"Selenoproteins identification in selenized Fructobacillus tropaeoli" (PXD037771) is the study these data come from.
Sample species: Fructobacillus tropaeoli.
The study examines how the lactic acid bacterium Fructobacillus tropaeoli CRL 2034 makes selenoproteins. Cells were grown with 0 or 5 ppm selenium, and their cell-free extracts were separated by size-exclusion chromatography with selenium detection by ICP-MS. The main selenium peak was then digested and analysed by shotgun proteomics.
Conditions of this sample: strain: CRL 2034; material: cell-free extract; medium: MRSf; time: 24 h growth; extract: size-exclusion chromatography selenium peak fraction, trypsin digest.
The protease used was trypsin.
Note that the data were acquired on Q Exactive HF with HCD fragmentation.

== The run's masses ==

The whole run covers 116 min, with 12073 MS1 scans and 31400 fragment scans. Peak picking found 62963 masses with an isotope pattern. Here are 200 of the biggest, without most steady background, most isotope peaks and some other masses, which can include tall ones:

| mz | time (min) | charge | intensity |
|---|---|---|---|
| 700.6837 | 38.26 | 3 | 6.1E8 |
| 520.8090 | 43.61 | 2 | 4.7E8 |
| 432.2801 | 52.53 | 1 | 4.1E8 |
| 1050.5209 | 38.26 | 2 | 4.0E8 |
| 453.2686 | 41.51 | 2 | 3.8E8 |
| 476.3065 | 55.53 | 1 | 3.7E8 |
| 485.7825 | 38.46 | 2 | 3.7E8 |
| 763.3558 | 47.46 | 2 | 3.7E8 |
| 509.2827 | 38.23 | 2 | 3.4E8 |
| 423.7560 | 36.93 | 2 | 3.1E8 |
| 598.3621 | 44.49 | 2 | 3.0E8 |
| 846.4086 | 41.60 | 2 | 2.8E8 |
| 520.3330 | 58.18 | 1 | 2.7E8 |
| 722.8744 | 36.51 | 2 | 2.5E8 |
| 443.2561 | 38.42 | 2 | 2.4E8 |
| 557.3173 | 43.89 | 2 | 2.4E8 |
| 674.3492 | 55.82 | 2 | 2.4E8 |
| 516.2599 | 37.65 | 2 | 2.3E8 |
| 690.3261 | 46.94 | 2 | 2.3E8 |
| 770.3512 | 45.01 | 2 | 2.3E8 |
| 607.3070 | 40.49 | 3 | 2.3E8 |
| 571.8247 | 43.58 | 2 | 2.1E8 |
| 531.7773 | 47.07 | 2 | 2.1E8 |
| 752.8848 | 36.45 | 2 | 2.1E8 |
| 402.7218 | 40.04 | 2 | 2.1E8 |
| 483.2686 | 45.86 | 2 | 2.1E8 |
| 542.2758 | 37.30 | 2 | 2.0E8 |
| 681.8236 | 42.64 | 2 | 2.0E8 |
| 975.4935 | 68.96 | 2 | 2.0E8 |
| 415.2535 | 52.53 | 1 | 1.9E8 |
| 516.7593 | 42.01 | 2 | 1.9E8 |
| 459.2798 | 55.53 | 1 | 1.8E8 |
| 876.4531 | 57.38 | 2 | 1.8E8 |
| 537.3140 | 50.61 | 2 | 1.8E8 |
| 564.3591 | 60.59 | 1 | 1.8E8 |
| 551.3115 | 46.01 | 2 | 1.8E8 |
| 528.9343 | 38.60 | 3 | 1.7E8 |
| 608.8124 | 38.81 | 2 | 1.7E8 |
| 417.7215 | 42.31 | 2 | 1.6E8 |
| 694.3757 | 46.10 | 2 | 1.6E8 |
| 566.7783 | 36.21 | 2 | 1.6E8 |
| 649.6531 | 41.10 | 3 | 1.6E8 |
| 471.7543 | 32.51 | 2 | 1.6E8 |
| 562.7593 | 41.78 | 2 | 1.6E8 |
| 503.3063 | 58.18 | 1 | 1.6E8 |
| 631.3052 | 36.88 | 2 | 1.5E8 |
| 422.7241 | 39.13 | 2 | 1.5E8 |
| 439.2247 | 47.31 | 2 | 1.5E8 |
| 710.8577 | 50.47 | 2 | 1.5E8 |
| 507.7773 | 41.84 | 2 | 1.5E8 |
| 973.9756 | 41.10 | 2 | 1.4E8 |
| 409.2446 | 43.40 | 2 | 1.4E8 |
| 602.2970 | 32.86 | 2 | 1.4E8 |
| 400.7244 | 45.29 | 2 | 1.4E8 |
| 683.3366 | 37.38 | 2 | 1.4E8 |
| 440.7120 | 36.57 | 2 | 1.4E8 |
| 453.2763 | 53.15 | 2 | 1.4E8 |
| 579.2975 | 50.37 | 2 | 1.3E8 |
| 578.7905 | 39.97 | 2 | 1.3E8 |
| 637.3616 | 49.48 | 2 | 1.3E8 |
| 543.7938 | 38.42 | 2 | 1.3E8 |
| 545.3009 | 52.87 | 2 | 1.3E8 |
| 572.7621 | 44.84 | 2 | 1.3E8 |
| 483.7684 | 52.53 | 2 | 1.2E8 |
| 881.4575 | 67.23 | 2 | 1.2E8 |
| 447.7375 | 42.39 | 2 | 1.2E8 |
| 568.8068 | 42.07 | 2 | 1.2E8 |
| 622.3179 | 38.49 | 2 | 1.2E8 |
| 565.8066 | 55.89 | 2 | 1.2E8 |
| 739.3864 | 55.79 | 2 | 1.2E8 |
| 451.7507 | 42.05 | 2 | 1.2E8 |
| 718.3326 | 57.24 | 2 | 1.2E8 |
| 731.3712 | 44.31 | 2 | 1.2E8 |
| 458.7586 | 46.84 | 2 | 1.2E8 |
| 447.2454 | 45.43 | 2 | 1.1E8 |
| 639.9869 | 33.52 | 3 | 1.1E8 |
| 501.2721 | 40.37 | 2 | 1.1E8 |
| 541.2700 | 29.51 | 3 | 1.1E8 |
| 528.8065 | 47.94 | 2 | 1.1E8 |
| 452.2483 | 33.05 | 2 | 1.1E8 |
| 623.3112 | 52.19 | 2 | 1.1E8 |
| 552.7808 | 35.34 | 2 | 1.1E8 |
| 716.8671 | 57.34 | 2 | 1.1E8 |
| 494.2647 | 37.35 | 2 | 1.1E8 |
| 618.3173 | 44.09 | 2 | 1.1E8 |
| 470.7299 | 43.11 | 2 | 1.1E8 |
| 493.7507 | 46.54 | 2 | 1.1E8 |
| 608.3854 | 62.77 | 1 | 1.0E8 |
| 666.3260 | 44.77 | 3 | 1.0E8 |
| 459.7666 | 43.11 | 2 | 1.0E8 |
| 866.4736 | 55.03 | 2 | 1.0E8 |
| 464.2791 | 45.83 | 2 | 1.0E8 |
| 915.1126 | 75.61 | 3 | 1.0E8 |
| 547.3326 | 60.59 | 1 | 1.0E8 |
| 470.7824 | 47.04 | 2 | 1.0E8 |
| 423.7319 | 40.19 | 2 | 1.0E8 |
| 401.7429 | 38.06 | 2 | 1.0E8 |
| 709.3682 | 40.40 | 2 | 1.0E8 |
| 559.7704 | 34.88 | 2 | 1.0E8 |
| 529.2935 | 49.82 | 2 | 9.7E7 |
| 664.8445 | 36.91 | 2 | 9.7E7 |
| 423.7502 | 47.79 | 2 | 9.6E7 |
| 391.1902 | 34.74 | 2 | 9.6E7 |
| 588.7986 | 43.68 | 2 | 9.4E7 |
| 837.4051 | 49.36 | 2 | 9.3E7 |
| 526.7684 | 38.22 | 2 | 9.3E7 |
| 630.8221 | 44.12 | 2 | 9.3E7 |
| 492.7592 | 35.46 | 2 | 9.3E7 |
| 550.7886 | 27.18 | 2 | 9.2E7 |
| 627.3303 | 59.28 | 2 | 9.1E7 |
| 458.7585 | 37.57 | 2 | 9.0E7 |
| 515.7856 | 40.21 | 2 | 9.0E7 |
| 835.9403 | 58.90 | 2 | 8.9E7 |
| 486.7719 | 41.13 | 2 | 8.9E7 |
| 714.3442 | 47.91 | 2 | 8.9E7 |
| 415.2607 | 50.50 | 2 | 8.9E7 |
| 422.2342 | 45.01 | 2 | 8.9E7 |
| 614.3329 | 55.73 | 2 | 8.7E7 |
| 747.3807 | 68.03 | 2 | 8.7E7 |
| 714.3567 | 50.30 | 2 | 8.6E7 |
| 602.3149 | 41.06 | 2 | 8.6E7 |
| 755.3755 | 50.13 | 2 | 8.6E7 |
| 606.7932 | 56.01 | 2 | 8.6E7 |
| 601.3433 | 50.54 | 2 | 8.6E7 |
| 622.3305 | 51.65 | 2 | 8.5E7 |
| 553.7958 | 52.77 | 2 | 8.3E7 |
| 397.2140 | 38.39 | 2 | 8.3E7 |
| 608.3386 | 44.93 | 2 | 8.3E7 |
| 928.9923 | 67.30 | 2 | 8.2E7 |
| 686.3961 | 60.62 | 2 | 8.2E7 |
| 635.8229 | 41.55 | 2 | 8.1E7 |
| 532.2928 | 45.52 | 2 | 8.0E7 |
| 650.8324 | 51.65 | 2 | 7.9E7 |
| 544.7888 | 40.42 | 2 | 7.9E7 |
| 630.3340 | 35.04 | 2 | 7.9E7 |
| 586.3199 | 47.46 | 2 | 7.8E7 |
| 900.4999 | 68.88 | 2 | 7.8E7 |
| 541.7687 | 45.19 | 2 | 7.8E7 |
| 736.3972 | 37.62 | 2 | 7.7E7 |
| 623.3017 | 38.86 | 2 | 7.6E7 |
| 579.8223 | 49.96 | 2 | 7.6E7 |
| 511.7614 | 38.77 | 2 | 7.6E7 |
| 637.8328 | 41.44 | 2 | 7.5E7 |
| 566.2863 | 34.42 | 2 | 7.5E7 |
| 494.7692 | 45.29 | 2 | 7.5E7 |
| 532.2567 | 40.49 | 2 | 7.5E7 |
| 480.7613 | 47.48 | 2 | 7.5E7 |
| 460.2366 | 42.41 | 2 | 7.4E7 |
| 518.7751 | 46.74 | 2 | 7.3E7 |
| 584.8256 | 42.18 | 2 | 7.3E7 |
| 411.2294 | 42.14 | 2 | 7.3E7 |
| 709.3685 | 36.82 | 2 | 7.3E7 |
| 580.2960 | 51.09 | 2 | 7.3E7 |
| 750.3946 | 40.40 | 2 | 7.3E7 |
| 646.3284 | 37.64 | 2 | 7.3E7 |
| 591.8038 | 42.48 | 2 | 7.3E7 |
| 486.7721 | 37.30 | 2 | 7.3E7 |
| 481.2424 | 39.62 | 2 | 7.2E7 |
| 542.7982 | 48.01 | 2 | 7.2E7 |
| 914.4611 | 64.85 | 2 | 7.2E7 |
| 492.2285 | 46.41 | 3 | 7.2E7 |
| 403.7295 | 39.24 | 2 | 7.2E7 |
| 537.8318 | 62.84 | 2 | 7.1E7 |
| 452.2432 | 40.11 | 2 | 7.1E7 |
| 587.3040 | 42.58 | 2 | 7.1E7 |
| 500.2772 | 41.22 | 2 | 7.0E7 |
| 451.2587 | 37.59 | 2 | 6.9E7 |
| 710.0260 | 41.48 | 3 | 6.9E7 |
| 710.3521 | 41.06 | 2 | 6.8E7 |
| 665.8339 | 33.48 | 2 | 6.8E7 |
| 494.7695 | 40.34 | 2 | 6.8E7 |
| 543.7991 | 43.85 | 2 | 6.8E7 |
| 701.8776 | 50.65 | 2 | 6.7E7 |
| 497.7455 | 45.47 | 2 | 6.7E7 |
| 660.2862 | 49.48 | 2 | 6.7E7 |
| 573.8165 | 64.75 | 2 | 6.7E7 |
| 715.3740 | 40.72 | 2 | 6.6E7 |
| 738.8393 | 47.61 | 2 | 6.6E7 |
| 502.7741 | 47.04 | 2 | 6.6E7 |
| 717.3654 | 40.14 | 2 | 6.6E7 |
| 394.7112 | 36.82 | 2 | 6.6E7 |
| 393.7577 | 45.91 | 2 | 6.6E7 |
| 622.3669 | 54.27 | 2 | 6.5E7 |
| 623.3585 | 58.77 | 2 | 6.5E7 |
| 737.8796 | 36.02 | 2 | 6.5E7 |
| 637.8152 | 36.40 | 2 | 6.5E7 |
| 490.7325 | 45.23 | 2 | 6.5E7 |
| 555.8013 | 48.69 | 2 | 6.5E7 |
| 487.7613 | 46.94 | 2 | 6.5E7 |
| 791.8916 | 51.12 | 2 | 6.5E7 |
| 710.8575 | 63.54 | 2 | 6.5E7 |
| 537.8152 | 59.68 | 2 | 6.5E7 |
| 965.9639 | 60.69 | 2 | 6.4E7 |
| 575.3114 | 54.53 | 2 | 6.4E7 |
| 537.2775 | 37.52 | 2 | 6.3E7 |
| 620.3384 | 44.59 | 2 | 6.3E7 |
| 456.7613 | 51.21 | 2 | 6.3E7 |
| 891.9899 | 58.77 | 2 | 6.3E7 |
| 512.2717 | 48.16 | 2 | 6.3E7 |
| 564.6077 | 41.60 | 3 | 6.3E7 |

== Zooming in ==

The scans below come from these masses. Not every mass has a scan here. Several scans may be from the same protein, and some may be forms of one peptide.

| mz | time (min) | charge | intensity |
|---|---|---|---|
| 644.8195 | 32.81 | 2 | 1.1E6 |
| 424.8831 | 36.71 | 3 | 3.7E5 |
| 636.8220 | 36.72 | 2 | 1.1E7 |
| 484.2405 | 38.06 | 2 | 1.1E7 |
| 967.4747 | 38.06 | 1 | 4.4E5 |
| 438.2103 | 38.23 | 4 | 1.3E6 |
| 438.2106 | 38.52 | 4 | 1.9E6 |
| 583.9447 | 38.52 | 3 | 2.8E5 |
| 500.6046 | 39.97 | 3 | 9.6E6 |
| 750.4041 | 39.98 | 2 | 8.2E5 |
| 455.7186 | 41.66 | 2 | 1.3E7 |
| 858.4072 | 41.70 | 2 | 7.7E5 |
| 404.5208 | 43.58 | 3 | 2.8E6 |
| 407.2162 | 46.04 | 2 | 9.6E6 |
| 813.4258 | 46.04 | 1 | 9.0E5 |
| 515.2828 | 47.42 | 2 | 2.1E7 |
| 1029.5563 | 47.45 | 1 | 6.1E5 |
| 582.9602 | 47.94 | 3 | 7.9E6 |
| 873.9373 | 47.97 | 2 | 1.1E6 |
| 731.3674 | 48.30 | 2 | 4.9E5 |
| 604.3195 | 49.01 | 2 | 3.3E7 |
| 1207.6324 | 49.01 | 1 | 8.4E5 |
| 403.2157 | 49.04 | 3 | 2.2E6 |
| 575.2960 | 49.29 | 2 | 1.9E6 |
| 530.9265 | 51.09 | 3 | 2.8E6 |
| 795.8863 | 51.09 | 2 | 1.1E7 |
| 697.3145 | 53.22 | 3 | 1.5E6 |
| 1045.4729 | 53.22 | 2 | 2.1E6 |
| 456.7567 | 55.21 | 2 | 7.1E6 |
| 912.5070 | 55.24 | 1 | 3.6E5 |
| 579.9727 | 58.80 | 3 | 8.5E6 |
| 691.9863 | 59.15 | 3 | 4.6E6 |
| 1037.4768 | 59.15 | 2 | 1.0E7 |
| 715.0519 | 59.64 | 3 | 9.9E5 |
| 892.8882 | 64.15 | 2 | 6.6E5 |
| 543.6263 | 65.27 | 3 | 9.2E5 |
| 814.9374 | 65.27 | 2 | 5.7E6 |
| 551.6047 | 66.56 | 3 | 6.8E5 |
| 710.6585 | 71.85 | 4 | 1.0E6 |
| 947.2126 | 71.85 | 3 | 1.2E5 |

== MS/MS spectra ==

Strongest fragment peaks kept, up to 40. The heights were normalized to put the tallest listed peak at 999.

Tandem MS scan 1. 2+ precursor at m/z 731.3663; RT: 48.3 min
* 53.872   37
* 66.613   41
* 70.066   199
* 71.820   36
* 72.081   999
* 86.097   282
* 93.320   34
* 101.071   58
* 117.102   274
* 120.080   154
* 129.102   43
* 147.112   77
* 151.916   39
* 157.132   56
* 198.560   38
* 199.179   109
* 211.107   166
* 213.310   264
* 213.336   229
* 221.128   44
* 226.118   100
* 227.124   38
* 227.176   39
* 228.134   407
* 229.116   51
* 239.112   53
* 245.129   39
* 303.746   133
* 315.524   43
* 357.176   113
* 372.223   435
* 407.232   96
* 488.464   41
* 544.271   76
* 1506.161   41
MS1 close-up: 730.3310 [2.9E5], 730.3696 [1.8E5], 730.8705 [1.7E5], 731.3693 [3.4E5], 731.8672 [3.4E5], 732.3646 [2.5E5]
Ions assigned:
mz,ion
147.112,y1
372.223,y3
544.271,y5
228.134,b2
357.176,b3
129.102,y1-18
211.107,b2-17
226.118,internal PQ
70.066,imm(P)
72.081,imm(V)
86.097,imm(L/I)
101.071,imm(Q)
120.080,imm(F)
227.124,internal PQ iso1
Peptide: VQEAFETLGDPQK
Chance of being right: 0.70
Lower-ranked matches: anything else (confidence 0.30)
From: DnaJ-class molecular chaperone with C-terminal Zn finger domain (DnaJ) (R53137_KAKDMLNK_00125, A0ABN9YM64), if the peptide is right

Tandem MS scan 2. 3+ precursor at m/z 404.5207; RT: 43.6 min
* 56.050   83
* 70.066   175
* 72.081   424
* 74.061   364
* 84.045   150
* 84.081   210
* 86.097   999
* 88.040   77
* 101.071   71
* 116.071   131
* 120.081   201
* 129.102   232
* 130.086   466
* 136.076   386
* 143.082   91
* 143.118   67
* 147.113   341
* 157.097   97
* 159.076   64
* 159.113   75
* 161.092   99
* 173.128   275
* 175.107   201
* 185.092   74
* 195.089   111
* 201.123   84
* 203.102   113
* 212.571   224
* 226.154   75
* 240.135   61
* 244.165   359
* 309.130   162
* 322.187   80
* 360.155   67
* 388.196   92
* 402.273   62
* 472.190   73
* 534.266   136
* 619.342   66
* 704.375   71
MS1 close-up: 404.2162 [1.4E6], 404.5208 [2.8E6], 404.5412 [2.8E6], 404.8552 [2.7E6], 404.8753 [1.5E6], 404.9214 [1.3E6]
Ions assigned:
mz,ion
147.113,y1
74.061,y1(2+)
244.165,y2
195.089,b2
309.130,b3
472.190,b4
129.102,y1-18
130.086,y1-17
226.154,y2-18
70.066,imm(P)
84.081,imm(K-17)
88.040,imm(D)
120.081,imm(F)
136.076,imm(Y)
Peptide: GHNYADFYPK
Chance of being right: 0.99
From: Amino acid:H+ symporter family (PotE) (R53137_KAKDMLNK_00698, A0ABN9YV96)

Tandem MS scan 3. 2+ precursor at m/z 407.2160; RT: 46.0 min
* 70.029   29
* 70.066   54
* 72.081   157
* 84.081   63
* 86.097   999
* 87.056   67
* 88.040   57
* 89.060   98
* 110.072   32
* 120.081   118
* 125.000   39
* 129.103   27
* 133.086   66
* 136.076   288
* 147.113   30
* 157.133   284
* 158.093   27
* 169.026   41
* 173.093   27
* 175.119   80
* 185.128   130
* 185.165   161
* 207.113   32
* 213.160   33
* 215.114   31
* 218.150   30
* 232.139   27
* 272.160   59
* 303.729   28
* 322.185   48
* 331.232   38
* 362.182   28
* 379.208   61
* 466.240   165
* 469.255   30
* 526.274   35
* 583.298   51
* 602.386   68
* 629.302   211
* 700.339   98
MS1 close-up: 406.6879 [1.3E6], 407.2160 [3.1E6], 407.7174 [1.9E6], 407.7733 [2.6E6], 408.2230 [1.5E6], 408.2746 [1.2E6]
Ions assigned:
mz,ion
175.119,y1
232.139,y2
379.208,y3
466.240,y4
629.302,y5
700.339,y6
185.128,b2
158.093,y1-17
215.114,y2-17
362.182,y3-17
157.133,a2
86.097,imm(L/I)
120.081,imm(F)
136.076,imm(Y)
Peptide: LAYSFGR
Chance of being right: 0.99
From: Amino acid:H+ symporter family (PotE) (R53137_KAKDMLNK_00698, A0ABN9YV96)

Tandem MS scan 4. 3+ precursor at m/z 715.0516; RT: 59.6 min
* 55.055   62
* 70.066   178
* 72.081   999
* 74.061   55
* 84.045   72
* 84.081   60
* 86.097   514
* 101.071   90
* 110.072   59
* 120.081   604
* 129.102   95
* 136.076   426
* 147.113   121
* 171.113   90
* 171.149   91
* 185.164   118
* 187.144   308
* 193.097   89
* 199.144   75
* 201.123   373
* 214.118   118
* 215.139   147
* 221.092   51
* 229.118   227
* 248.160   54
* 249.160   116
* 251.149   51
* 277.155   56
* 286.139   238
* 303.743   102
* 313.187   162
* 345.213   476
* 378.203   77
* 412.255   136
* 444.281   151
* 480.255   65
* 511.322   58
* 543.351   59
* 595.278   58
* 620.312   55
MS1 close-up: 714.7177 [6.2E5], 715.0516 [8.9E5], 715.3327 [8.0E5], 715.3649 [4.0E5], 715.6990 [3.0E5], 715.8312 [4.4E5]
Ions assigned:
mz,ion
147.113,y1
74.061,y1(2+)
248.160,y2
345.213,y3
444.281,y4
543.351,y5
251.149,b2
129.102,y1-18
171.149,internal VV-28
193.097,internal GY-28
199.144,internal VV
214.118,internal VN
221.092,internal GY
313.187,internal VVN
412.255,internal VVVN
70.066,imm(P)
72.081,imm(V)
84.045,imm(Q-17)
84.081,imm(K-17)
86.097,imm(L/I)
101.071,imm(Q)
110.072,imm(H)
120.081,imm(F)
136.076,imm(Y)
Peptide: LHGNGYGDQFVVVNVVVPTK with an M+1 precursor
Chance of being right: 0.55
Lower-ranked matches: anything else (confidence 0.45)
From: DnaJ-class molecular chaperone with C-terminal Zn finger domain (DnaJ) (R53137_KAKDMLNK_00125, A0ABN9YM64), if the peptide is right

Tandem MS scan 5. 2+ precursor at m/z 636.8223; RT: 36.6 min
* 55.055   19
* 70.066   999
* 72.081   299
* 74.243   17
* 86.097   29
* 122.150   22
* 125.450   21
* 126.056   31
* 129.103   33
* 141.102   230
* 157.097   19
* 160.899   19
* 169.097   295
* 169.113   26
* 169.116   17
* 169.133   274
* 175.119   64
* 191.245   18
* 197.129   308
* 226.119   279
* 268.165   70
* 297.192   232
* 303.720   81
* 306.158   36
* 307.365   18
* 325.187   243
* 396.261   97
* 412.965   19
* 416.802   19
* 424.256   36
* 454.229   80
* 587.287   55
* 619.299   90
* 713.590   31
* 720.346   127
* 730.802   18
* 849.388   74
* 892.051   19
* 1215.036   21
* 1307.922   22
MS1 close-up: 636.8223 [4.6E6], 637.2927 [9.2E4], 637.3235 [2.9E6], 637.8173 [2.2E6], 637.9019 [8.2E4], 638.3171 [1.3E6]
Ions assigned:
mz,ion
175.119,y1
306.158,y2
619.299,y5
720.346,y6
849.388,y7
587.287,y11(2+)
197.129,b2
268.165,b3
325.187,b4
424.256,b5
169.133,a2
297.192,a4
396.261,a5
129.103,internal GV-28
141.102,internal PA-28
157.097,internal GV
169.097,internal PA
226.119,internal PAG
454.229,internal PAGVE
70.066,imm(P)
72.081,imm(V)
Peptide: VPAGVETGQQMR
Chance of being right: 0.99
From: DnaJ-class molecular chaperone with C-terminal Zn finger domain (DnaJ) (R53137_KAKDMLNK_00125, A0ABN9YM64)

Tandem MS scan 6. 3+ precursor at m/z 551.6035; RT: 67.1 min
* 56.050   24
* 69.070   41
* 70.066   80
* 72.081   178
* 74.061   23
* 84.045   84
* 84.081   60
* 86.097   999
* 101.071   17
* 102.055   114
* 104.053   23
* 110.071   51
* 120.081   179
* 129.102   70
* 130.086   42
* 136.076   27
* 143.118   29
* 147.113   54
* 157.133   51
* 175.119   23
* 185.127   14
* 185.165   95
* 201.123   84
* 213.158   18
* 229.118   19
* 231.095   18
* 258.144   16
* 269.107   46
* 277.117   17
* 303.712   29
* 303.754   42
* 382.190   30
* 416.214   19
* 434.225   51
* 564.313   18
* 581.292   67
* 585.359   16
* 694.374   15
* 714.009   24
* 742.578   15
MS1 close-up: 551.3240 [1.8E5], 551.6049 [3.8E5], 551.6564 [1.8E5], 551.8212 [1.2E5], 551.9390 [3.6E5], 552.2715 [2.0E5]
Ions assigned:
mz,ion
147.113,y1
74.061,y1(2+)
434.225,y4
581.292,y5
694.374,y6
269.107,b2
382.190,b3
129.102,y1-18
130.086,y1-17
258.144,y2-18
416.214,y4-18
157.133,internal AI-28
185.127,internal AI
231.095,internal TE
277.117,internal FE
84.045,imm(E-18)
84.081,imm(K-17)
86.097,imm(L/I)
102.055,imm(E)
104.053,imm(M)
110.071,imm(H)
120.081,imm(F)
Peptide: MHLTFEEAIFGTEK
Chance of being right: 0.90
From: DnaJ-class molecular chaperone with C-terminal Zn finger domain (DnaJ) (R53137_KAKDMLNK_00125, A0ABN9YM64)

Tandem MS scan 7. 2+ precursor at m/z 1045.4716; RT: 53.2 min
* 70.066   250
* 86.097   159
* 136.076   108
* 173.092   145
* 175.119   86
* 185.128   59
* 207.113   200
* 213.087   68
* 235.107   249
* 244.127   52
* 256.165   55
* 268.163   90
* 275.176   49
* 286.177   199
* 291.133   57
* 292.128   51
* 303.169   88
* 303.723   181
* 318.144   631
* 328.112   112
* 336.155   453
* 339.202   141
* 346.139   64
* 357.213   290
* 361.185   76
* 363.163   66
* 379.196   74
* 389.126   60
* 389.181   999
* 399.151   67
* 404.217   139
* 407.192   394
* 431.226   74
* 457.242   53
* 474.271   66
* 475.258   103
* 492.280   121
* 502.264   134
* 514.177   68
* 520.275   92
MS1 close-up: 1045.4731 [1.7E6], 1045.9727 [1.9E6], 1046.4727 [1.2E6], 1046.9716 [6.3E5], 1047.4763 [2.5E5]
Ions assigned:
mz,ion
175.119,y1
235.107,b2
336.155,b3
407.192,b4
520.275,b5
318.144,b3-18
389.181,b4-18
502.264,b5-18
207.113,a2
379.196,a4
492.280,a5
173.092,internal TA
185.128,internal AL
213.087,internal PD
268.163,internal TAL-18
286.177,internal TAL
328.112,internal PDD
399.151,internal PDDA
514.177,internal PDDAD
70.066,imm(P)
86.097,imm(L/I)
136.076,imm(Y)
Peptide: AYTALPDDADADTYM[Oxidation]ATIR
Chance of being right: 0.90
From: Glutamate--tRNA ligase (gltX, A0ABM9N0E0)

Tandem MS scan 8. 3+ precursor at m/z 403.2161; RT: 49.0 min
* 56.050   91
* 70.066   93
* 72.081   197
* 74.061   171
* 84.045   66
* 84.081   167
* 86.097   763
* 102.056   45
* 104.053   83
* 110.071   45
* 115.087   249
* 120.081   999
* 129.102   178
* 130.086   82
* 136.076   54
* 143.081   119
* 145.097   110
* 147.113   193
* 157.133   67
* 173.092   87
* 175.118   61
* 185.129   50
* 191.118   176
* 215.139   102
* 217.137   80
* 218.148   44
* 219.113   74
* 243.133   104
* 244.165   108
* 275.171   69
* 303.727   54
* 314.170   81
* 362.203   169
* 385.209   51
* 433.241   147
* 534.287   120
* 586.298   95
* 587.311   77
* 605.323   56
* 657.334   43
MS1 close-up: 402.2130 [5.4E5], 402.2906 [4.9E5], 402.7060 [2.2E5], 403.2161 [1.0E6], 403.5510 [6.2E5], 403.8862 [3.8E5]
Ions assigned:
mz,ion
147.113,y1
74.061,y1(2+)
218.148,y2
275.171,y3
362.203,y4
433.241,y5
534.287,y6
605.323,y7
143.081,b2
385.209,b4
129.102,y1-18
130.086,y1-17
173.092,y4-17(2+)
587.311,y7-18
115.087,a2
157.133,internal AL-28
185.129,internal AL
191.118,internal AF-28
215.139,internal LE-28
219.113,internal AF
243.133,internal LE
314.170,internal ALE
84.045,imm(E-18)
84.081,imm(K-17)
86.097,imm(L/I)
102.056,imm(E)
120.081,imm(F)
Peptide: AALEAFATASGAK
Chance of being right: 0.99
From: DnaJ-class molecular chaperone with C-terminal Zn finger domain (DnaJ) (R53137_KAKDMLNK_00125, A0ABN9YM64)

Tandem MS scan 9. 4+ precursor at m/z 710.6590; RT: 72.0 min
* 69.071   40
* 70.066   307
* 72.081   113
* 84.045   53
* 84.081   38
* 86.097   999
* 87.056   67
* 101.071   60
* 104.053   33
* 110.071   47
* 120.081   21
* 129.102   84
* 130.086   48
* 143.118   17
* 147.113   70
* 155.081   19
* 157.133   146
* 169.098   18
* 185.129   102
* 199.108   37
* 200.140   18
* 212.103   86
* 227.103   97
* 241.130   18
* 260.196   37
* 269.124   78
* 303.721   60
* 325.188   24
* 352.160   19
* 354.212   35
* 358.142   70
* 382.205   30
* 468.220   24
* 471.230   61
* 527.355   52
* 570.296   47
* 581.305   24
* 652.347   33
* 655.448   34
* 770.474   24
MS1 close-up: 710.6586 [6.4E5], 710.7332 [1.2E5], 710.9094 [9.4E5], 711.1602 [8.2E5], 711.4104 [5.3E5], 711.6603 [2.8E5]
Ions assigned:
mz,ion
147.113,y1
260.196,y2
527.355,y5
655.448,y6
770.474,y7
185.129,b2
652.347,b6
581.305,b11(2+)
129.102,y1-18
130.086,y1-17
157.133,a2
155.081,internal GP
169.098,internal PA
199.108,internal PE-28
212.103,internal PN
227.103,internal PE
269.124,internal GPN
325.188,internal PNL
358.142,internal PEM
468.220,internal TTHQ
471.230,internal LPEM
570.296,internal PEMLV
70.066,imm(P)
72.081,imm(V)
84.045,imm(E-18)
84.081,imm(K-17)
86.097,imm(L/I)
87.056,imm(N)
101.071,imm(Q)
104.053,imm(M)
110.071,imm(H)
Peptide: IATTHQIQGPNLPEMLVLLDKPAVLK
Chance of being right: 0.90
From: Glutamate--tRNA ligase (gltX, A0ABM9N0E0)

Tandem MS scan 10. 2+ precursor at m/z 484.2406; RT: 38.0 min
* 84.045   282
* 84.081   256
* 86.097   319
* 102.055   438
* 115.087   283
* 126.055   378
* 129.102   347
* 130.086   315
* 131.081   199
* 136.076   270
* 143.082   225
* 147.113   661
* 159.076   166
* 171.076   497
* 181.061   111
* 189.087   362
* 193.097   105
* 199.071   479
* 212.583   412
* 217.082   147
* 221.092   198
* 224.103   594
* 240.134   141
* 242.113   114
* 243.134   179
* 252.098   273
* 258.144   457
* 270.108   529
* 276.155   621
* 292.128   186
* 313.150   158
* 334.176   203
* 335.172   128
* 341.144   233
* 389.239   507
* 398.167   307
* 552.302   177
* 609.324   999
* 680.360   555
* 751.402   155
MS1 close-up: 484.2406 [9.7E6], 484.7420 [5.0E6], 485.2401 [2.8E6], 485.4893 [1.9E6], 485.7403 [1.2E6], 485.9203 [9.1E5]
Ions assigned:
mz,ion
147.113,y1
276.155,y2
389.239,y3
552.302,y4
609.324,y5
680.360,y6
751.402,y7
217.082,b2
129.102,y1-18
130.086,y1-17
258.144,y2-18
199.071,b2-18
270.108,b3-18
341.144,b4-18
398.167,b5-18
102.055,a1
189.087,a2
115.087,internal AA-28
131.081,internal SA-28
143.082,internal AA
159.076,internal SA
193.097,internal GY-28
221.092,internal GY
243.134,internal LE
292.128,internal AGY
334.176,internal GYL
84.045,imm(E-18)
84.081,imm(K-17)
86.097,imm(L/I)
136.076,imm(Y)
Peptide: ESAAGYLEK
Chance of being right: 0.99
From: Amino acid:H+ symporter family (PotE) (R53137_KAKDMLNK_00698, A0ABN9YV96)

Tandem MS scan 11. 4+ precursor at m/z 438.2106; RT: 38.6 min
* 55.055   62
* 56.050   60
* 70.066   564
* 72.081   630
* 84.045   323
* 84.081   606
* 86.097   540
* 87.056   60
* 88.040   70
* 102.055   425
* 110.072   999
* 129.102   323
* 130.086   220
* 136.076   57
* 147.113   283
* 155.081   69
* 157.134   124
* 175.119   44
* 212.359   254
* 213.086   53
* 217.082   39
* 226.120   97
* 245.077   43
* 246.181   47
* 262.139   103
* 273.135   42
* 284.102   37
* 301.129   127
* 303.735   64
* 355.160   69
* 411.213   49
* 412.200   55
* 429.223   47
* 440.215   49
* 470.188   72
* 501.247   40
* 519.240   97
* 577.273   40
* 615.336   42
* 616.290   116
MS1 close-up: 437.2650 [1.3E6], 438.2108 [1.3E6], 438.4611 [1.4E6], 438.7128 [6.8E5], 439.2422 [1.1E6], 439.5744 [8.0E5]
Ions assigned:
mz,ion
147.113,y1
262.139,y2
519.240,y5
616.290,y6
429.223,b3
129.102,y1-18
130.086,y1-17
411.213,b3-18
412.200,b3-17
155.081,internal PG
213.086,internal PD
217.082,internal ED-28
226.120,internal PGA
245.077,internal ED
273.135,internal YH-28
301.129,internal YH
355.160,internal EPGA
440.215,internal PDLN
470.188,internal PGAED
577.273,internal PDLNH
70.066,imm(P)
84.045,imm(E-18)
84.081,imm(K-17)
86.097,imm(L/I)
87.056,imm(N)
88.040,imm(D)
102.055,imm(E)
110.072,imm(H)
136.076,imm(Y)
Peptide: KYHPDLNHEPGAEDK
Chance of being right: 0.90
From: DnaJ-class molecular chaperone with C-terminal Zn finger domain (DnaJ) (R53137_KAKDMLNK_00125, A0ABN9YM64)

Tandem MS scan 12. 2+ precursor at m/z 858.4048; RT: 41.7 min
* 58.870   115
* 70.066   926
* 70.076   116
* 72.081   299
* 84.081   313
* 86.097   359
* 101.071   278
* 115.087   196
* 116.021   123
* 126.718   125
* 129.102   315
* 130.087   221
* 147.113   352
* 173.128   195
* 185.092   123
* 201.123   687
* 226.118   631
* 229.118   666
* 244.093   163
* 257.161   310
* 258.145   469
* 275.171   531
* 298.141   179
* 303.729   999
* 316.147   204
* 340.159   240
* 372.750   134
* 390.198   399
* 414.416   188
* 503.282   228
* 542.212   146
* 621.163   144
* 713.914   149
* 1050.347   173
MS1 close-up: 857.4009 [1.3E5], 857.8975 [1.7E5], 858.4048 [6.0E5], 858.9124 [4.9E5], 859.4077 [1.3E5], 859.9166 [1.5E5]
Ions assigned:
mz,ion
147.113,y1
275.171,y2
390.198,y3
503.282,y4
229.118,b2
316.147,b3
129.102,y1-18
130.087,y1-17
257.161,y2-18
258.145,y2-17
298.141,b3-18
201.123,a2
185.092,internal SP
226.118,internal PQ
244.093,internal DQ
340.159,internal PQN
70.066,imm(P)
84.081,imm(K-17)
86.097,imm(L/I)
101.071,imm(Q)
Peptide: DLSPQNQTAEEIDQK
Chance of being right: 0.90
From: Beta-lactamase class C family (AmpC) (FTRO_0060430, A0A3F3H3Z3)

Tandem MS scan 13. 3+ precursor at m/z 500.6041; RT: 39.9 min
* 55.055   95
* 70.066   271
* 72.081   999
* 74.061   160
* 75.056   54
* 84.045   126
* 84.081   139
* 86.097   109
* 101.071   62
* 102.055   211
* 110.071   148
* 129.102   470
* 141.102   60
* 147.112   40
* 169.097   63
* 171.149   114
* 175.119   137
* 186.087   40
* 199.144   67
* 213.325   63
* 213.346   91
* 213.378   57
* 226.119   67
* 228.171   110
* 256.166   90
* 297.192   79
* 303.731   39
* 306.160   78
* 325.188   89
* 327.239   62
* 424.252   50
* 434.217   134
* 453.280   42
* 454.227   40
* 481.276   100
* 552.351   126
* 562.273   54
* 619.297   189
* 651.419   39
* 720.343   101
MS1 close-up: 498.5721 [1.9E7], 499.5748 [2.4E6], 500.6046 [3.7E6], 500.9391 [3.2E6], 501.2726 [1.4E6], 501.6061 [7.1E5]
Compared with scan 5, the neutral mass is about 227.16 Da heavier. The peaks in common include scan 5's y1, y2, y5 and y6. Shifted by that mass: scan 5's b4 to 552.351 (b6 here), b5 to 651.419 (b7 here).
Ions assigned:
mz,ion
175.119,y1
306.160,y2
434.217,y3
562.273,y4
619.297,y5
720.343,y6
228.171,b2
327.239,b3
552.351,b6
651.419,b7
141.102,internal PA-28
169.097,internal PA
186.087,internal GQ
226.119,internal PAG
325.188,internal VPAG
454.227,internal PAGVE
70.066,imm(P)
72.081,imm(V)
74.061,imm(T)
84.045,imm(E-18)
84.081,imm(K-17)
101.071,imm(Q)
102.055,imm(E)
Peptide: VKVPAGVETGQQMR
Chance of being right: 0.99
From: DnaJ-class molecular chaperone with C-terminal Zn finger domain (DnaJ) (R53137_KAKDMLNK_00125, A0ABN9YM64)

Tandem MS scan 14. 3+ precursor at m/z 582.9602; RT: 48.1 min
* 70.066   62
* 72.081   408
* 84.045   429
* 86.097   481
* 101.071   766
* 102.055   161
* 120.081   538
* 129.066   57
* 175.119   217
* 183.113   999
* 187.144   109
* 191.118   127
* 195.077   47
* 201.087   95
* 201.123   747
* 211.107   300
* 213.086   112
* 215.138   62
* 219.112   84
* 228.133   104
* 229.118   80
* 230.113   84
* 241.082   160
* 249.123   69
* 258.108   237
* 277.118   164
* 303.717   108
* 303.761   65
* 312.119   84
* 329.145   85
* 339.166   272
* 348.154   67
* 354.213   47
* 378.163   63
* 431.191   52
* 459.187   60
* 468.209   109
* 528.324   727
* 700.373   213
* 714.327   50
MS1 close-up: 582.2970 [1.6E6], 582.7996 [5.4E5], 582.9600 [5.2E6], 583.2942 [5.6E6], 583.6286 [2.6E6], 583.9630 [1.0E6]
Ions assigned:
mz,ion
175.119,y1
528.324,y4
700.373,y6
229.118,b2
211.107,b2-18
339.166,b3-18
468.209,b4-18
102.055,a1
201.123,a2
187.144,internal TL-28
191.118,internal AF-28
201.087,internal EA
213.086,internal DP
215.138,internal TL
219.112,internal AF
228.133,internal VQ
230.113,internal QE-28
249.123,internal FE-28
258.108,internal QE
277.118,internal FE
329.145,internal QEA
348.154,internal EAF
354.213,internal PQK
378.163,internal FET
70.066,imm(P)
72.081,imm(V)
84.045,imm(E-18)
86.097,imm(L/I)
101.071,imm(Q)
120.081,imm(F)
Peptide: EVQEAFETLGDPQKR
Chance of being right: 0.90
From: DnaJ-class molecular chaperone with C-terminal Zn finger domain (DnaJ) (R53137_KAKDMLNK_00125, A0ABN9YM64)

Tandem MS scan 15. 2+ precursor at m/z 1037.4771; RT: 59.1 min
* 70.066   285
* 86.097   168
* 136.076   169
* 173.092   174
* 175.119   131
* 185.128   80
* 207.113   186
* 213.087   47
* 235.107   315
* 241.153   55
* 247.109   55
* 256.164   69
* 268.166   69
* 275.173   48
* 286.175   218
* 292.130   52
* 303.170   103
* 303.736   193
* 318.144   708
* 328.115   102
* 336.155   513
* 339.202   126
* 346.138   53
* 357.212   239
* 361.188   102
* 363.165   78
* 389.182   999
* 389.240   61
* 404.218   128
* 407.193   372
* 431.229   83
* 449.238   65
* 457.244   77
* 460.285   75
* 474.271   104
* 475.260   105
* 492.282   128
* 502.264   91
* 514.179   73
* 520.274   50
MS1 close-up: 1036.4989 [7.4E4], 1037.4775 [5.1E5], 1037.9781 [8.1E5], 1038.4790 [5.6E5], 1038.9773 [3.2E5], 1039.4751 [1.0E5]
Relative to scan 7, the neutral mass is about 15.99 Da lighter. Recurring here: scan 7's b2, b3, b4, b5 and y1.
Ions assigned:
mz,ion
175.119,y1
460.285,y4
235.107,b2
336.155,b3
407.193,b4
520.274,b5
318.144,b3-18
389.182,b4-18
502.264,b5-18
207.113,a2
492.282,a5
173.092,internal TA
185.128,internal AL
213.087,internal PD
268.166,internal TAL-18
286.175,internal TAL
328.115,internal PDD
449.238,internal YTAL
514.179,internal PDDAD
70.066,imm(P)
86.097,imm(L/I)
136.076,imm(Y)
Peptide: AYTALPDDADADTYMATIR
Chance of being right: 0.90
From: Glutamate--tRNA ligase (gltX, A0ABM9N0E0)

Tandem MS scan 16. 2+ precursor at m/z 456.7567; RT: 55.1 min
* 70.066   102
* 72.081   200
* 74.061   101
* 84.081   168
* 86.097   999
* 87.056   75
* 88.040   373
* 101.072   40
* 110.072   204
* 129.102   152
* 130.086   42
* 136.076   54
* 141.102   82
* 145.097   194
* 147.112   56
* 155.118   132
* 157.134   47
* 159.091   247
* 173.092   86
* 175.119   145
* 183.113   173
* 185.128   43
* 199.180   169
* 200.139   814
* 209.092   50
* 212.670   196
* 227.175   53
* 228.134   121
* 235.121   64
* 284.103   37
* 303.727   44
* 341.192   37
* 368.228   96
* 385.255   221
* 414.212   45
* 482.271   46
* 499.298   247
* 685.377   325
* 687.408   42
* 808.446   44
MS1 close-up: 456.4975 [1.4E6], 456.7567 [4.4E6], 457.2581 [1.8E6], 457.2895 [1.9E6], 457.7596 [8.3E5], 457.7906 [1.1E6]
Ions assigned:
mz,ion
175.119,y1
385.255,y3
499.298,y4
685.377,y5
228.134,b2
414.212,b3
368.228,y3-17
482.271,y4-17
87.056,a1
200.139,a2
70.066,imm(P)
86.097,imm(L/I)
159.091,imm(W)
Peptide: NLWNPIR
Chance of being right: 0.98
From: Glutamate--tRNA ligase (gltX, A0ABM9N0E0)

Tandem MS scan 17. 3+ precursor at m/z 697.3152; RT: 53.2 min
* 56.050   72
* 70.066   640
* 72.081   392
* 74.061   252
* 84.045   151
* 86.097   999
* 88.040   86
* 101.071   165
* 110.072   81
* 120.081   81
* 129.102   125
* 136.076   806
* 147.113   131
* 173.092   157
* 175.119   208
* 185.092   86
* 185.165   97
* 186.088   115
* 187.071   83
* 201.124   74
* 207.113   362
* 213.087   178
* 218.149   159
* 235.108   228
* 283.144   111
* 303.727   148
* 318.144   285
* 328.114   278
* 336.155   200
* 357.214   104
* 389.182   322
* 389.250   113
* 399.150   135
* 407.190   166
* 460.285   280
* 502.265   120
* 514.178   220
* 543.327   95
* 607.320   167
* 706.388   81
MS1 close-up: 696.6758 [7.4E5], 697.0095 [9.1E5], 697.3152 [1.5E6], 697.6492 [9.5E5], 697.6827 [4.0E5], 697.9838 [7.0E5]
Same neutral mass as scan 7, in a different charge state and at about the same time. Recurring here: that scan's b2, b3, b4 and y1.
Ions assigned:
mz,ion
175.119,y1
389.250,y3
460.285,y4
607.320,y5
235.108,b2
336.155,b3
407.190,b4
543.327,y5-64
706.388,y6-64
318.144,b3-18
389.182,b4-18
502.265,b5-18
207.113,a2
173.092,internal TA
185.092,internal PD-28
187.071,internal DA
213.087,internal PD
328.114,internal PDD
399.150,internal PDDA
514.178,internal PDDAD
70.066,imm(P)
74.061,imm(T)
86.097,imm(L/I)
88.040,imm(D)
136.076,imm(Y)
Peptide: AYTALPDDADADTYM[Oxidation]ATIR
Chance of being right: 0.90
From: Glutamate--tRNA ligase (gltX, A0ABM9N0E0)

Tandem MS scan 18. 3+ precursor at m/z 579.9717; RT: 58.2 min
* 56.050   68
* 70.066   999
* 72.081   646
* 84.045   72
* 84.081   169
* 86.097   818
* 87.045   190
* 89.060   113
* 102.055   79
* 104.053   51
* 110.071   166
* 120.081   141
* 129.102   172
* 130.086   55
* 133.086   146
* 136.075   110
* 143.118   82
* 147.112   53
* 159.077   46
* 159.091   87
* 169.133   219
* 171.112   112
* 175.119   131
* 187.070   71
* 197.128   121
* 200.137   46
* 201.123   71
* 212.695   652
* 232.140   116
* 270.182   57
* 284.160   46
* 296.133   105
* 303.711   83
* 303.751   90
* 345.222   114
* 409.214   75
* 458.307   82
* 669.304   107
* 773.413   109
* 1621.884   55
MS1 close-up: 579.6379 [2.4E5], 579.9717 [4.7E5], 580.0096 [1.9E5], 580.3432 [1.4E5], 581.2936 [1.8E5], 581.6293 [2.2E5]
Ions assigned: no assignments
Peptide: no confident match
A peptide near this m/z would explain some peaks: TGHIMEVPVGEELIGR (3+, m/z 579.64): b2 159.077, y1 175.119, y2 232.140, b3 296.133, y3 345.222, y4 458.307, b6 669.304, y7 773.413

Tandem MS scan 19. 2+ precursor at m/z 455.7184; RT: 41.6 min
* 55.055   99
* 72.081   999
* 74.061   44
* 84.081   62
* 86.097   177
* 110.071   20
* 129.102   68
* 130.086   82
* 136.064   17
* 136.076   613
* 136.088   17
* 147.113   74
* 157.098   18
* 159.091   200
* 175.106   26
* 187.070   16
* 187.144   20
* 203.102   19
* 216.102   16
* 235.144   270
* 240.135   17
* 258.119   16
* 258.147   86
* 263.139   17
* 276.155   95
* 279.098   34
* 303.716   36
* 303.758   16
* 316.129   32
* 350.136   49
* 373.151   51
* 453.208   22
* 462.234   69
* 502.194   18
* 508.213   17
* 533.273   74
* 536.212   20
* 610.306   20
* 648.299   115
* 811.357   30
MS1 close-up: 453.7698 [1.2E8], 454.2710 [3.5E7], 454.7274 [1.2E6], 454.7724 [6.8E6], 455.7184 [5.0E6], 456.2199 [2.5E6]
Ions assigned:
mz,ion
147.113,y1
276.155,y2
462.234,y3
533.273,y4
648.299,y5
811.357,y6
263.139,b2
129.102,y1-18
130.086,y1-17
258.147,y2-18
235.144,a2
187.070,internal DA
279.098,internal YD
316.129,internal WE
350.136,internal YDA
373.151,internal DAW
502.194,internal DAWE
536.212,internal YDAW
72.081,imm(V)
84.081,imm(K-17)
136.076,imm(Y)
159.091,imm(W)
Peptide: VYDAWEK
Chance of being right: 0.99
From: Glutamate--tRNA ligase (gltX, A0ABM9N0E0)

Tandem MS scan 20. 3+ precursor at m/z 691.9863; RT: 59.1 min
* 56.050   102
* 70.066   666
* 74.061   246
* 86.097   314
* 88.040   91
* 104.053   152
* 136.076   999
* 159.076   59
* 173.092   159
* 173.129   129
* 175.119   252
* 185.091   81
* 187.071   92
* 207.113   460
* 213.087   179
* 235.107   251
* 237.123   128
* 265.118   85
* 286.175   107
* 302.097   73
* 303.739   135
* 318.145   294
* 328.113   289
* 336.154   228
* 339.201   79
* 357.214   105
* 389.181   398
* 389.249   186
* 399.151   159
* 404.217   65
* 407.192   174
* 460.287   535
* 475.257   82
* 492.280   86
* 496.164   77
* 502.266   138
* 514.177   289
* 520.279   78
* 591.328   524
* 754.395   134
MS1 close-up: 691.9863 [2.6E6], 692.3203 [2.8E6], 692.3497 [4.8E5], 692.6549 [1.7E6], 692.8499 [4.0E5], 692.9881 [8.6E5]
The same neutral mass as scan 15, in a different charge state and at about the same time. Shared peaks include scan 15's b2, b3, b4, b5, y1 and y4.
Ions assigned:
mz,ion
175.119,y1
389.249,y3
460.287,y4
591.328,y5
754.395,y6
235.107,b2
336.154,b3
407.192,b4
520.279,b5
318.145,b3-18
389.181,b4-18
502.266,b5-18
207.113,a2
492.280,a5
159.076,internal DA-28
173.092,internal TA
185.091,internal PD-28
187.071,internal DA
213.087,internal PD
237.123,internal YT-28
265.118,internal YT
286.175,internal TAL
302.097,internal DDA
328.113,internal PDD
399.151,internal PDDA
514.177,internal PDDAD
70.066,imm(P)
74.061,imm(T)
86.097,imm(L/I)
88.040,imm(D)
104.053,imm(M)
136.076,imm(Y)
Peptide: AYTALPDDADADTYMATIR
Chance of being right: 0.99
From: Glutamate--tRNA ligase (gltX, A0ABM9N0E0)

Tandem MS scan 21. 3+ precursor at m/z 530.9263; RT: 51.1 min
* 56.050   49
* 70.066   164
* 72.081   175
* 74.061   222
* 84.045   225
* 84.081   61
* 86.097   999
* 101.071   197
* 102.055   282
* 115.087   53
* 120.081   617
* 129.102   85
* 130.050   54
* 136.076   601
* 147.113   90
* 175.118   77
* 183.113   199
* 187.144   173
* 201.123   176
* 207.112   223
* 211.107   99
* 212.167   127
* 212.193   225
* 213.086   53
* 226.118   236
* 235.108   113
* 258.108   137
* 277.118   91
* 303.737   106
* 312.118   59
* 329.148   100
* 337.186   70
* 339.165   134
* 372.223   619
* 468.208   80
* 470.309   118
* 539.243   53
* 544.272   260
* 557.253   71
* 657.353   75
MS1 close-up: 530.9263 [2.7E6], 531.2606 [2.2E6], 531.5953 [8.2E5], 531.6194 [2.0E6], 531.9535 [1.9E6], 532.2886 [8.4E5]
Ions assigned:
mz,ion
147.113,y1
74.061,y1(2+)
372.223,y3
544.272,y5
657.353,y6
557.253,b5
129.102,y1-18
211.107,b2-18
339.165,b3-18
468.208,b4-18
539.243,b5-18
102.055,a1
201.123,a2
213.086,internal DP
226.118,internal PQ
258.108,internal QE
277.118,internal FE
329.148,internal QEA
70.066,imm(P)
72.081,imm(V)
84.045,imm(E-18)
84.081,imm(K-17)
86.097,imm(L/I)
101.071,imm(Q)
120.081,imm(F)
Peptide: EVQEAFETLGDPQK
Chance of being right: 0.90
From: DnaJ-class molecular chaperone with C-terminal Zn finger domain (DnaJ) (R53137_KAKDMLNK_00125, A0ABN9YM64)

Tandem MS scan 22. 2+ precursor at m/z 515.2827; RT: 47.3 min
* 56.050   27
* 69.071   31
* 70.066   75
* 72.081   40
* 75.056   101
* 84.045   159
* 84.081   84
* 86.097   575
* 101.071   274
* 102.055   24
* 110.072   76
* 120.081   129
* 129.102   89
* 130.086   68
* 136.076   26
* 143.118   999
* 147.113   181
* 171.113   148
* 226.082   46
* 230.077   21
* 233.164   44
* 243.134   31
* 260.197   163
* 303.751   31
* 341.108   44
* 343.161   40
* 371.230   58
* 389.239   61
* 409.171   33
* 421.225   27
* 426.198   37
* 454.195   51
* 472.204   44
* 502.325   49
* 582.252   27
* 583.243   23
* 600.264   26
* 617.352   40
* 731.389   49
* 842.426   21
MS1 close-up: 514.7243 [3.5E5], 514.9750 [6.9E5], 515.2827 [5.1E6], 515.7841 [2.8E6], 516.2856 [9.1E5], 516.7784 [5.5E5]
Ions assigned:
mz,ion
147.113,y1
260.197,y2
389.239,y3
502.325,y4
617.352,y5
731.389,y6
171.113,b2
129.102,y1-18
130.086,y1-17
371.230,y3-18
842.426,y7-17
421.225,y7-18(2+)
143.118,a2
230.077,internal ND
243.134,internal LE
343.161,internal NDL
472.204,internal NDLE
84.045,imm(E-18)
84.081,imm(K-17)
86.097,imm(L/I)
101.071,imm(Q)
102.055,imm(E)
Peptide: GIQNDLEIK
Chance of being right: 0.99
From: Glutamate--tRNA ligase (gltX, A0ABM9N0E0)

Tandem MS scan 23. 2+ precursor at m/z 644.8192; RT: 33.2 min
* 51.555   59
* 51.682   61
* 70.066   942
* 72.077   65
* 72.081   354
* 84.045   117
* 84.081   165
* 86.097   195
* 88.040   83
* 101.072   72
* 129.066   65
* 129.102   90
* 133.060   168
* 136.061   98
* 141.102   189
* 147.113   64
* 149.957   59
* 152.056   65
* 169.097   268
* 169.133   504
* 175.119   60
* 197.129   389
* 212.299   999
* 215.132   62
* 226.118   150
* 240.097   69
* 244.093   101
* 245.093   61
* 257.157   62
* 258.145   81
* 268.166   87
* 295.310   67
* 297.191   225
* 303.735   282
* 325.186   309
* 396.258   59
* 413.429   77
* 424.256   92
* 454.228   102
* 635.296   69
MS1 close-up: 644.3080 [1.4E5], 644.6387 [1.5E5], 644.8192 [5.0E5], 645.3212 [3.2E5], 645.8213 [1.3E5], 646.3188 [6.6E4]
Relative to scan 5, the neutral mass is about 15.99 Da heavier. Shared peaks include scan 5's b2, b3, b4, b5 and y1. Shifted by that mass: scan 5's y5 to 635.296.
Ions assigned:
mz,ion
175.119,y1
635.296,y5
197.129,b2
268.166,b3
325.186,b4
424.256,b5
169.133,a2
297.191,a4
396.258,a5
226.118,internal PAG
454.228,internal PAGVE
70.066,imm(P)
72.081,imm(V)
84.045,imm(E-18)
101.072,imm(Q)
Peptide: VPAGVETGQQM[Oxidation]R
Chance of being right: 0.99
From: DnaJ-class molecular chaperone with C-terminal Zn finger domain (DnaJ) (R53137_KAKDMLNK_00125, A0ABN9YM64)

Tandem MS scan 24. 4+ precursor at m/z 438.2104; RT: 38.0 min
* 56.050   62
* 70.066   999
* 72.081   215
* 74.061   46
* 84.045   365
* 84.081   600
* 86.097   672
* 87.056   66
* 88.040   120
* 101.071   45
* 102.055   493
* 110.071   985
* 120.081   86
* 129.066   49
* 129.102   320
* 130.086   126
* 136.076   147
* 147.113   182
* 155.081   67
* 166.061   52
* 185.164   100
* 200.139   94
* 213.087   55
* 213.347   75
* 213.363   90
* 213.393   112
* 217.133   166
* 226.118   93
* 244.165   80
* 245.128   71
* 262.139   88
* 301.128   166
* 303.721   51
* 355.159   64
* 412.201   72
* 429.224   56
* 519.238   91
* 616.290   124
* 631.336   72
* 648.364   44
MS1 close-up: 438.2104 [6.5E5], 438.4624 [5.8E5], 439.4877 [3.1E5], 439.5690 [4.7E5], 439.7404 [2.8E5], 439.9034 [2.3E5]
The same precursor as scan 11. Recurring here: scan 11's b3, y1, y2, y5 and y6.
Ions assigned:
mz,ion
147.113,y1
74.061,y1(2+)
262.139,y2
519.238,y5
616.290,y6
429.224,b3
129.102,y1-18
130.086,y1-17
412.201,b3-17
101.071,internal GA-28
129.066,internal GA
155.081,internal PG
213.087,internal PD
226.118,internal PGA
301.128,internal YH
355.159,internal EPGA
70.066,imm(P)
84.045,imm(E-18)
84.081,imm(K-17)
86.097,imm(L/I)
87.056,imm(N)
88.040,imm(D)
102.055,imm(E)
110.071,imm(H)
136.076,imm(Y)
Peptide: KYHPDLNHEPGAEDK
Chance of being right: 0.90
From: DnaJ-class molecular chaperone with C-terminal Zn finger domain (DnaJ) (R53137_KAKDMLNK_00125, A0ABN9YM64)

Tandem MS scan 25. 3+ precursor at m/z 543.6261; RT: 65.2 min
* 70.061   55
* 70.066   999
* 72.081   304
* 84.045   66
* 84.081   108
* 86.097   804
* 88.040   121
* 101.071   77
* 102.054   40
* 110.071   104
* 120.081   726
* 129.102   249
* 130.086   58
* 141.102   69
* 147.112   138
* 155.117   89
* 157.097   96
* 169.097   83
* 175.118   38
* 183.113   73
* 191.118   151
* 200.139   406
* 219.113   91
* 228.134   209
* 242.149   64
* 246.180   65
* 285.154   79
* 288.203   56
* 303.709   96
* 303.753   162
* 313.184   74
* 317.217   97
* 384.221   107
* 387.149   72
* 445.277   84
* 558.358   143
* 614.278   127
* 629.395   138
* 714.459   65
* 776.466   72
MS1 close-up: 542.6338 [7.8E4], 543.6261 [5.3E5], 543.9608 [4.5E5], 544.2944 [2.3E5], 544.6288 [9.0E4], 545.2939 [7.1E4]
Ions assigned:
mz,ion
147.112,y1
246.180,y2
317.217,y3
445.277,y4
558.358,y5
629.395,y6
776.466,y7
228.134,b2
285.154,b3
384.221,b4
614.278,b6
129.102,y1-18
130.086,y1-17
200.139,a2
141.102,internal PA-28
157.097,internal GV
169.097,internal PA
191.118,internal AF-28
219.113,internal AF
242.149,internal LQ
313.184,internal ALQ
387.149,internal GVDD
70.066,imm(P)
72.081,imm(V)
84.045,imm(Q-17)
84.081,imm(K-17)
86.097,imm(L/I)
88.040,imm(D)
101.071,imm(Q)
120.081,imm(F)
Peptide: NLGVDDPAAFALQAVK
Chance of being right: 0.99
From: Amino acid:H+ symporter family (PotE) (R53137_KAKDMLNK_00698, A0ABN9YV96)

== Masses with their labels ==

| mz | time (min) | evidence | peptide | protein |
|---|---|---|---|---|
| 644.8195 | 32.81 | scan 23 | VPAGVETGQQM[Oxidation]R | DnaJ-class molecular chaperone with C-terminal Zn finger domain (DnaJ) (A0ABN9YM64) |
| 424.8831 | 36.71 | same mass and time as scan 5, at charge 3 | VPAGVETGQQMR | DnaJ-class molecular chaperone with C-terminal Zn finger domain (DnaJ) (A0ABN9YM64) |
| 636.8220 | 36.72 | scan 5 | VPAGVETGQQMR | DnaJ-class molecular chaperone with C-terminal Zn finger domain (DnaJ) (A0ABN9YM64) |
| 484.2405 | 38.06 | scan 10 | ESAAGYLEK | Amino acid:H+ symporter family (PotE) (A0ABN9YV96) |
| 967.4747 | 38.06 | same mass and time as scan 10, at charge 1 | ESAAGYLEK | Amino acid:H+ symporter family (PotE) (A0ABN9YV96) |
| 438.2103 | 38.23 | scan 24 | KYHPDLNHEPGAEDK | DnaJ-class molecular chaperone with C-terminal Zn finger domain (DnaJ) (A0ABN9YM64) |
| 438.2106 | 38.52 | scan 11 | KYHPDLNHEPGAEDK | DnaJ-class molecular chaperone with C-terminal Zn finger domain (DnaJ) (A0ABN9YM64) |
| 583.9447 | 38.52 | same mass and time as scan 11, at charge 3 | KYHPDLNHEPGAEDK | DnaJ-class molecular chaperone with C-terminal Zn finger domain (DnaJ) (A0ABN9YM64) |
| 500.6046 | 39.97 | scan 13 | VKVPAGVETGQQMR | DnaJ-class molecular chaperone with C-terminal Zn finger domain (DnaJ) (A0ABN9YM64) |
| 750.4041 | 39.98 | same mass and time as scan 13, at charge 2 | VKVPAGVETGQQMR | DnaJ-class molecular chaperone with C-terminal Zn finger domain (DnaJ) (A0ABN9YM64) |
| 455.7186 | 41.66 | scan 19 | VYDAWEK | gltX |
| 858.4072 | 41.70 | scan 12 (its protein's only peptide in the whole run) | DLSPQNQTAEEIDQK | Beta-lactamase class C family (AmpC) (A0A3F3H3Z3) (rests on one peptide) |
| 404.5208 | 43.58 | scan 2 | GHNYADFYPK | Amino acid:H+ symporter family (PotE) (A0ABN9YV96) |
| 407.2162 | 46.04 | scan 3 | LAYSFGR | Amino acid:H+ symporter family (PotE) (A0ABN9YV96) |
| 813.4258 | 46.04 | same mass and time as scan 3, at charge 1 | LAYSFGR | Amino acid:H+ symporter family (PotE) (A0ABN9YV96) |
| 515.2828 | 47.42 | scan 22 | GIQNDLEIK | gltX |
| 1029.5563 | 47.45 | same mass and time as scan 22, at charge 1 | GIQNDLEIK | gltX |
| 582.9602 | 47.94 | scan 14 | EVQEAFETLGDPQKR | DnaJ-class molecular chaperone with C-terminal Zn finger domain (DnaJ) (A0ABN9YM64) |
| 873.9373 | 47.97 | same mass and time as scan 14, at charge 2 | EVQEAFETLGDPQKR | DnaJ-class molecular chaperone with C-terminal Zn finger domain (DnaJ) (A0ABN9YM64) |
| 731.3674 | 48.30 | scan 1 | VQEAFETLGDPQK (uncertain) | DnaJ-class molecular chaperone with C-terminal Zn finger domain (DnaJ) (A0ABN9YM64), if the peptide is right |
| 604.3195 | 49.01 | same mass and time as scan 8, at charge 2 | AALEAFATASGAK | DnaJ-class molecular chaperone with C-terminal Zn finger domain (DnaJ) (A0ABN9YM64) |
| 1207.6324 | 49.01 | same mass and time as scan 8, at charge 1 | AALEAFATASGAK | DnaJ-class molecular chaperone with C-terminal Zn finger domain (DnaJ) (A0ABN9YM64) |
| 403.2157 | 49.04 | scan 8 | AALEAFATASGAK | DnaJ-class molecular chaperone with C-terminal Zn finger domain (DnaJ) (A0ABN9YM64) |
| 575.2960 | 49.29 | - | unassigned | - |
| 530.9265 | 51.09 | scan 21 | EVQEAFETLGDPQK | DnaJ-class molecular chaperone with C-terminal Zn finger domain (DnaJ) (A0ABN9YM64) |
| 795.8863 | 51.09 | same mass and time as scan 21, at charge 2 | EVQEAFETLGDPQK | DnaJ-class molecular chaperone with C-terminal Zn finger domain (DnaJ) (A0ABN9YM64) |
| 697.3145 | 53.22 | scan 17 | AYTALPDDADADTYM[Oxidation]ATIR | gltX |
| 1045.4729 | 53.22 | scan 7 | AYTALPDDADADTYM[Oxidation]ATIR | gltX |
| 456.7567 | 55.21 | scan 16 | NLWNPIR | gltX |
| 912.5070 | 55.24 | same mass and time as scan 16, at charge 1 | NLWNPIR | gltX |
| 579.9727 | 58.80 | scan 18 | unassigned | - |
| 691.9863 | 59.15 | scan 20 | AYTALPDDADADTYMATIR | gltX |
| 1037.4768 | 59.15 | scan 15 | AYTALPDDADADTYMATIR | gltX |
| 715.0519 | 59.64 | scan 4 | LHGNGYGDQFVVVNVVVPTK with an M+1 precursor (uncertain) | DnaJ-class molecular chaperone with C-terminal Zn finger domain (DnaJ) (A0ABN9YM64), if the peptide is right |
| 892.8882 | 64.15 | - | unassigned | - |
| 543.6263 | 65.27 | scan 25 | NLGVDDPAAFALQAVK | Amino acid:H+ symporter family (PotE) (A0ABN9YV96) |
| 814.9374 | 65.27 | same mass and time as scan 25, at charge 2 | NLGVDDPAAFALQAVK | Amino acid:H+ symporter family (PotE) (A0ABN9YV96) |
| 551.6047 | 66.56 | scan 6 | MHLTFEEAIFGTEK | DnaJ-class molecular chaperone with C-terminal Zn finger domain (DnaJ) (A0ABN9YM64) |
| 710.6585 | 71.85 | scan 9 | IATTHQIQGPNLPEMLVLLDKPAVLK | gltX |
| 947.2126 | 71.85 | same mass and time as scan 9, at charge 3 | IATTHQIQGPNLPEMLVLLDKPAVLK | gltX |

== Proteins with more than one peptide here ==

- Scans 2, 3, 10 and 25: 4 peptides of Amino acid:H+ symporter family (PotE) (R53137_KAKDMLNK_00698, A0ABN9YV96). These scans cover residues 11-19, 206-215, 288-303 and 333-339 of its 470 residues.
- Scans 5, 6, 8, 11, 13, 14, 21, 23 and 24: 7 peptides of DnaJ-class molecular chaperone with C-terminal Zn finger domain (DnaJ) (R53137_KAKDMLNK_00125, A0ABN9YM64). These scans cover residues 31-45, 48-62, 124-137, 155-168 and 281-293 of its 303 residues. Scans 1 and 4 may belong here too.
- Scans 7, 9, 15, 16, 17, 19, 20 and 22: 5 peptides of Glutamate--tRNA ligase (gltX, A0ABM9N0E0). These scans cover residues 418-452 and 455-487 of its 498 residues.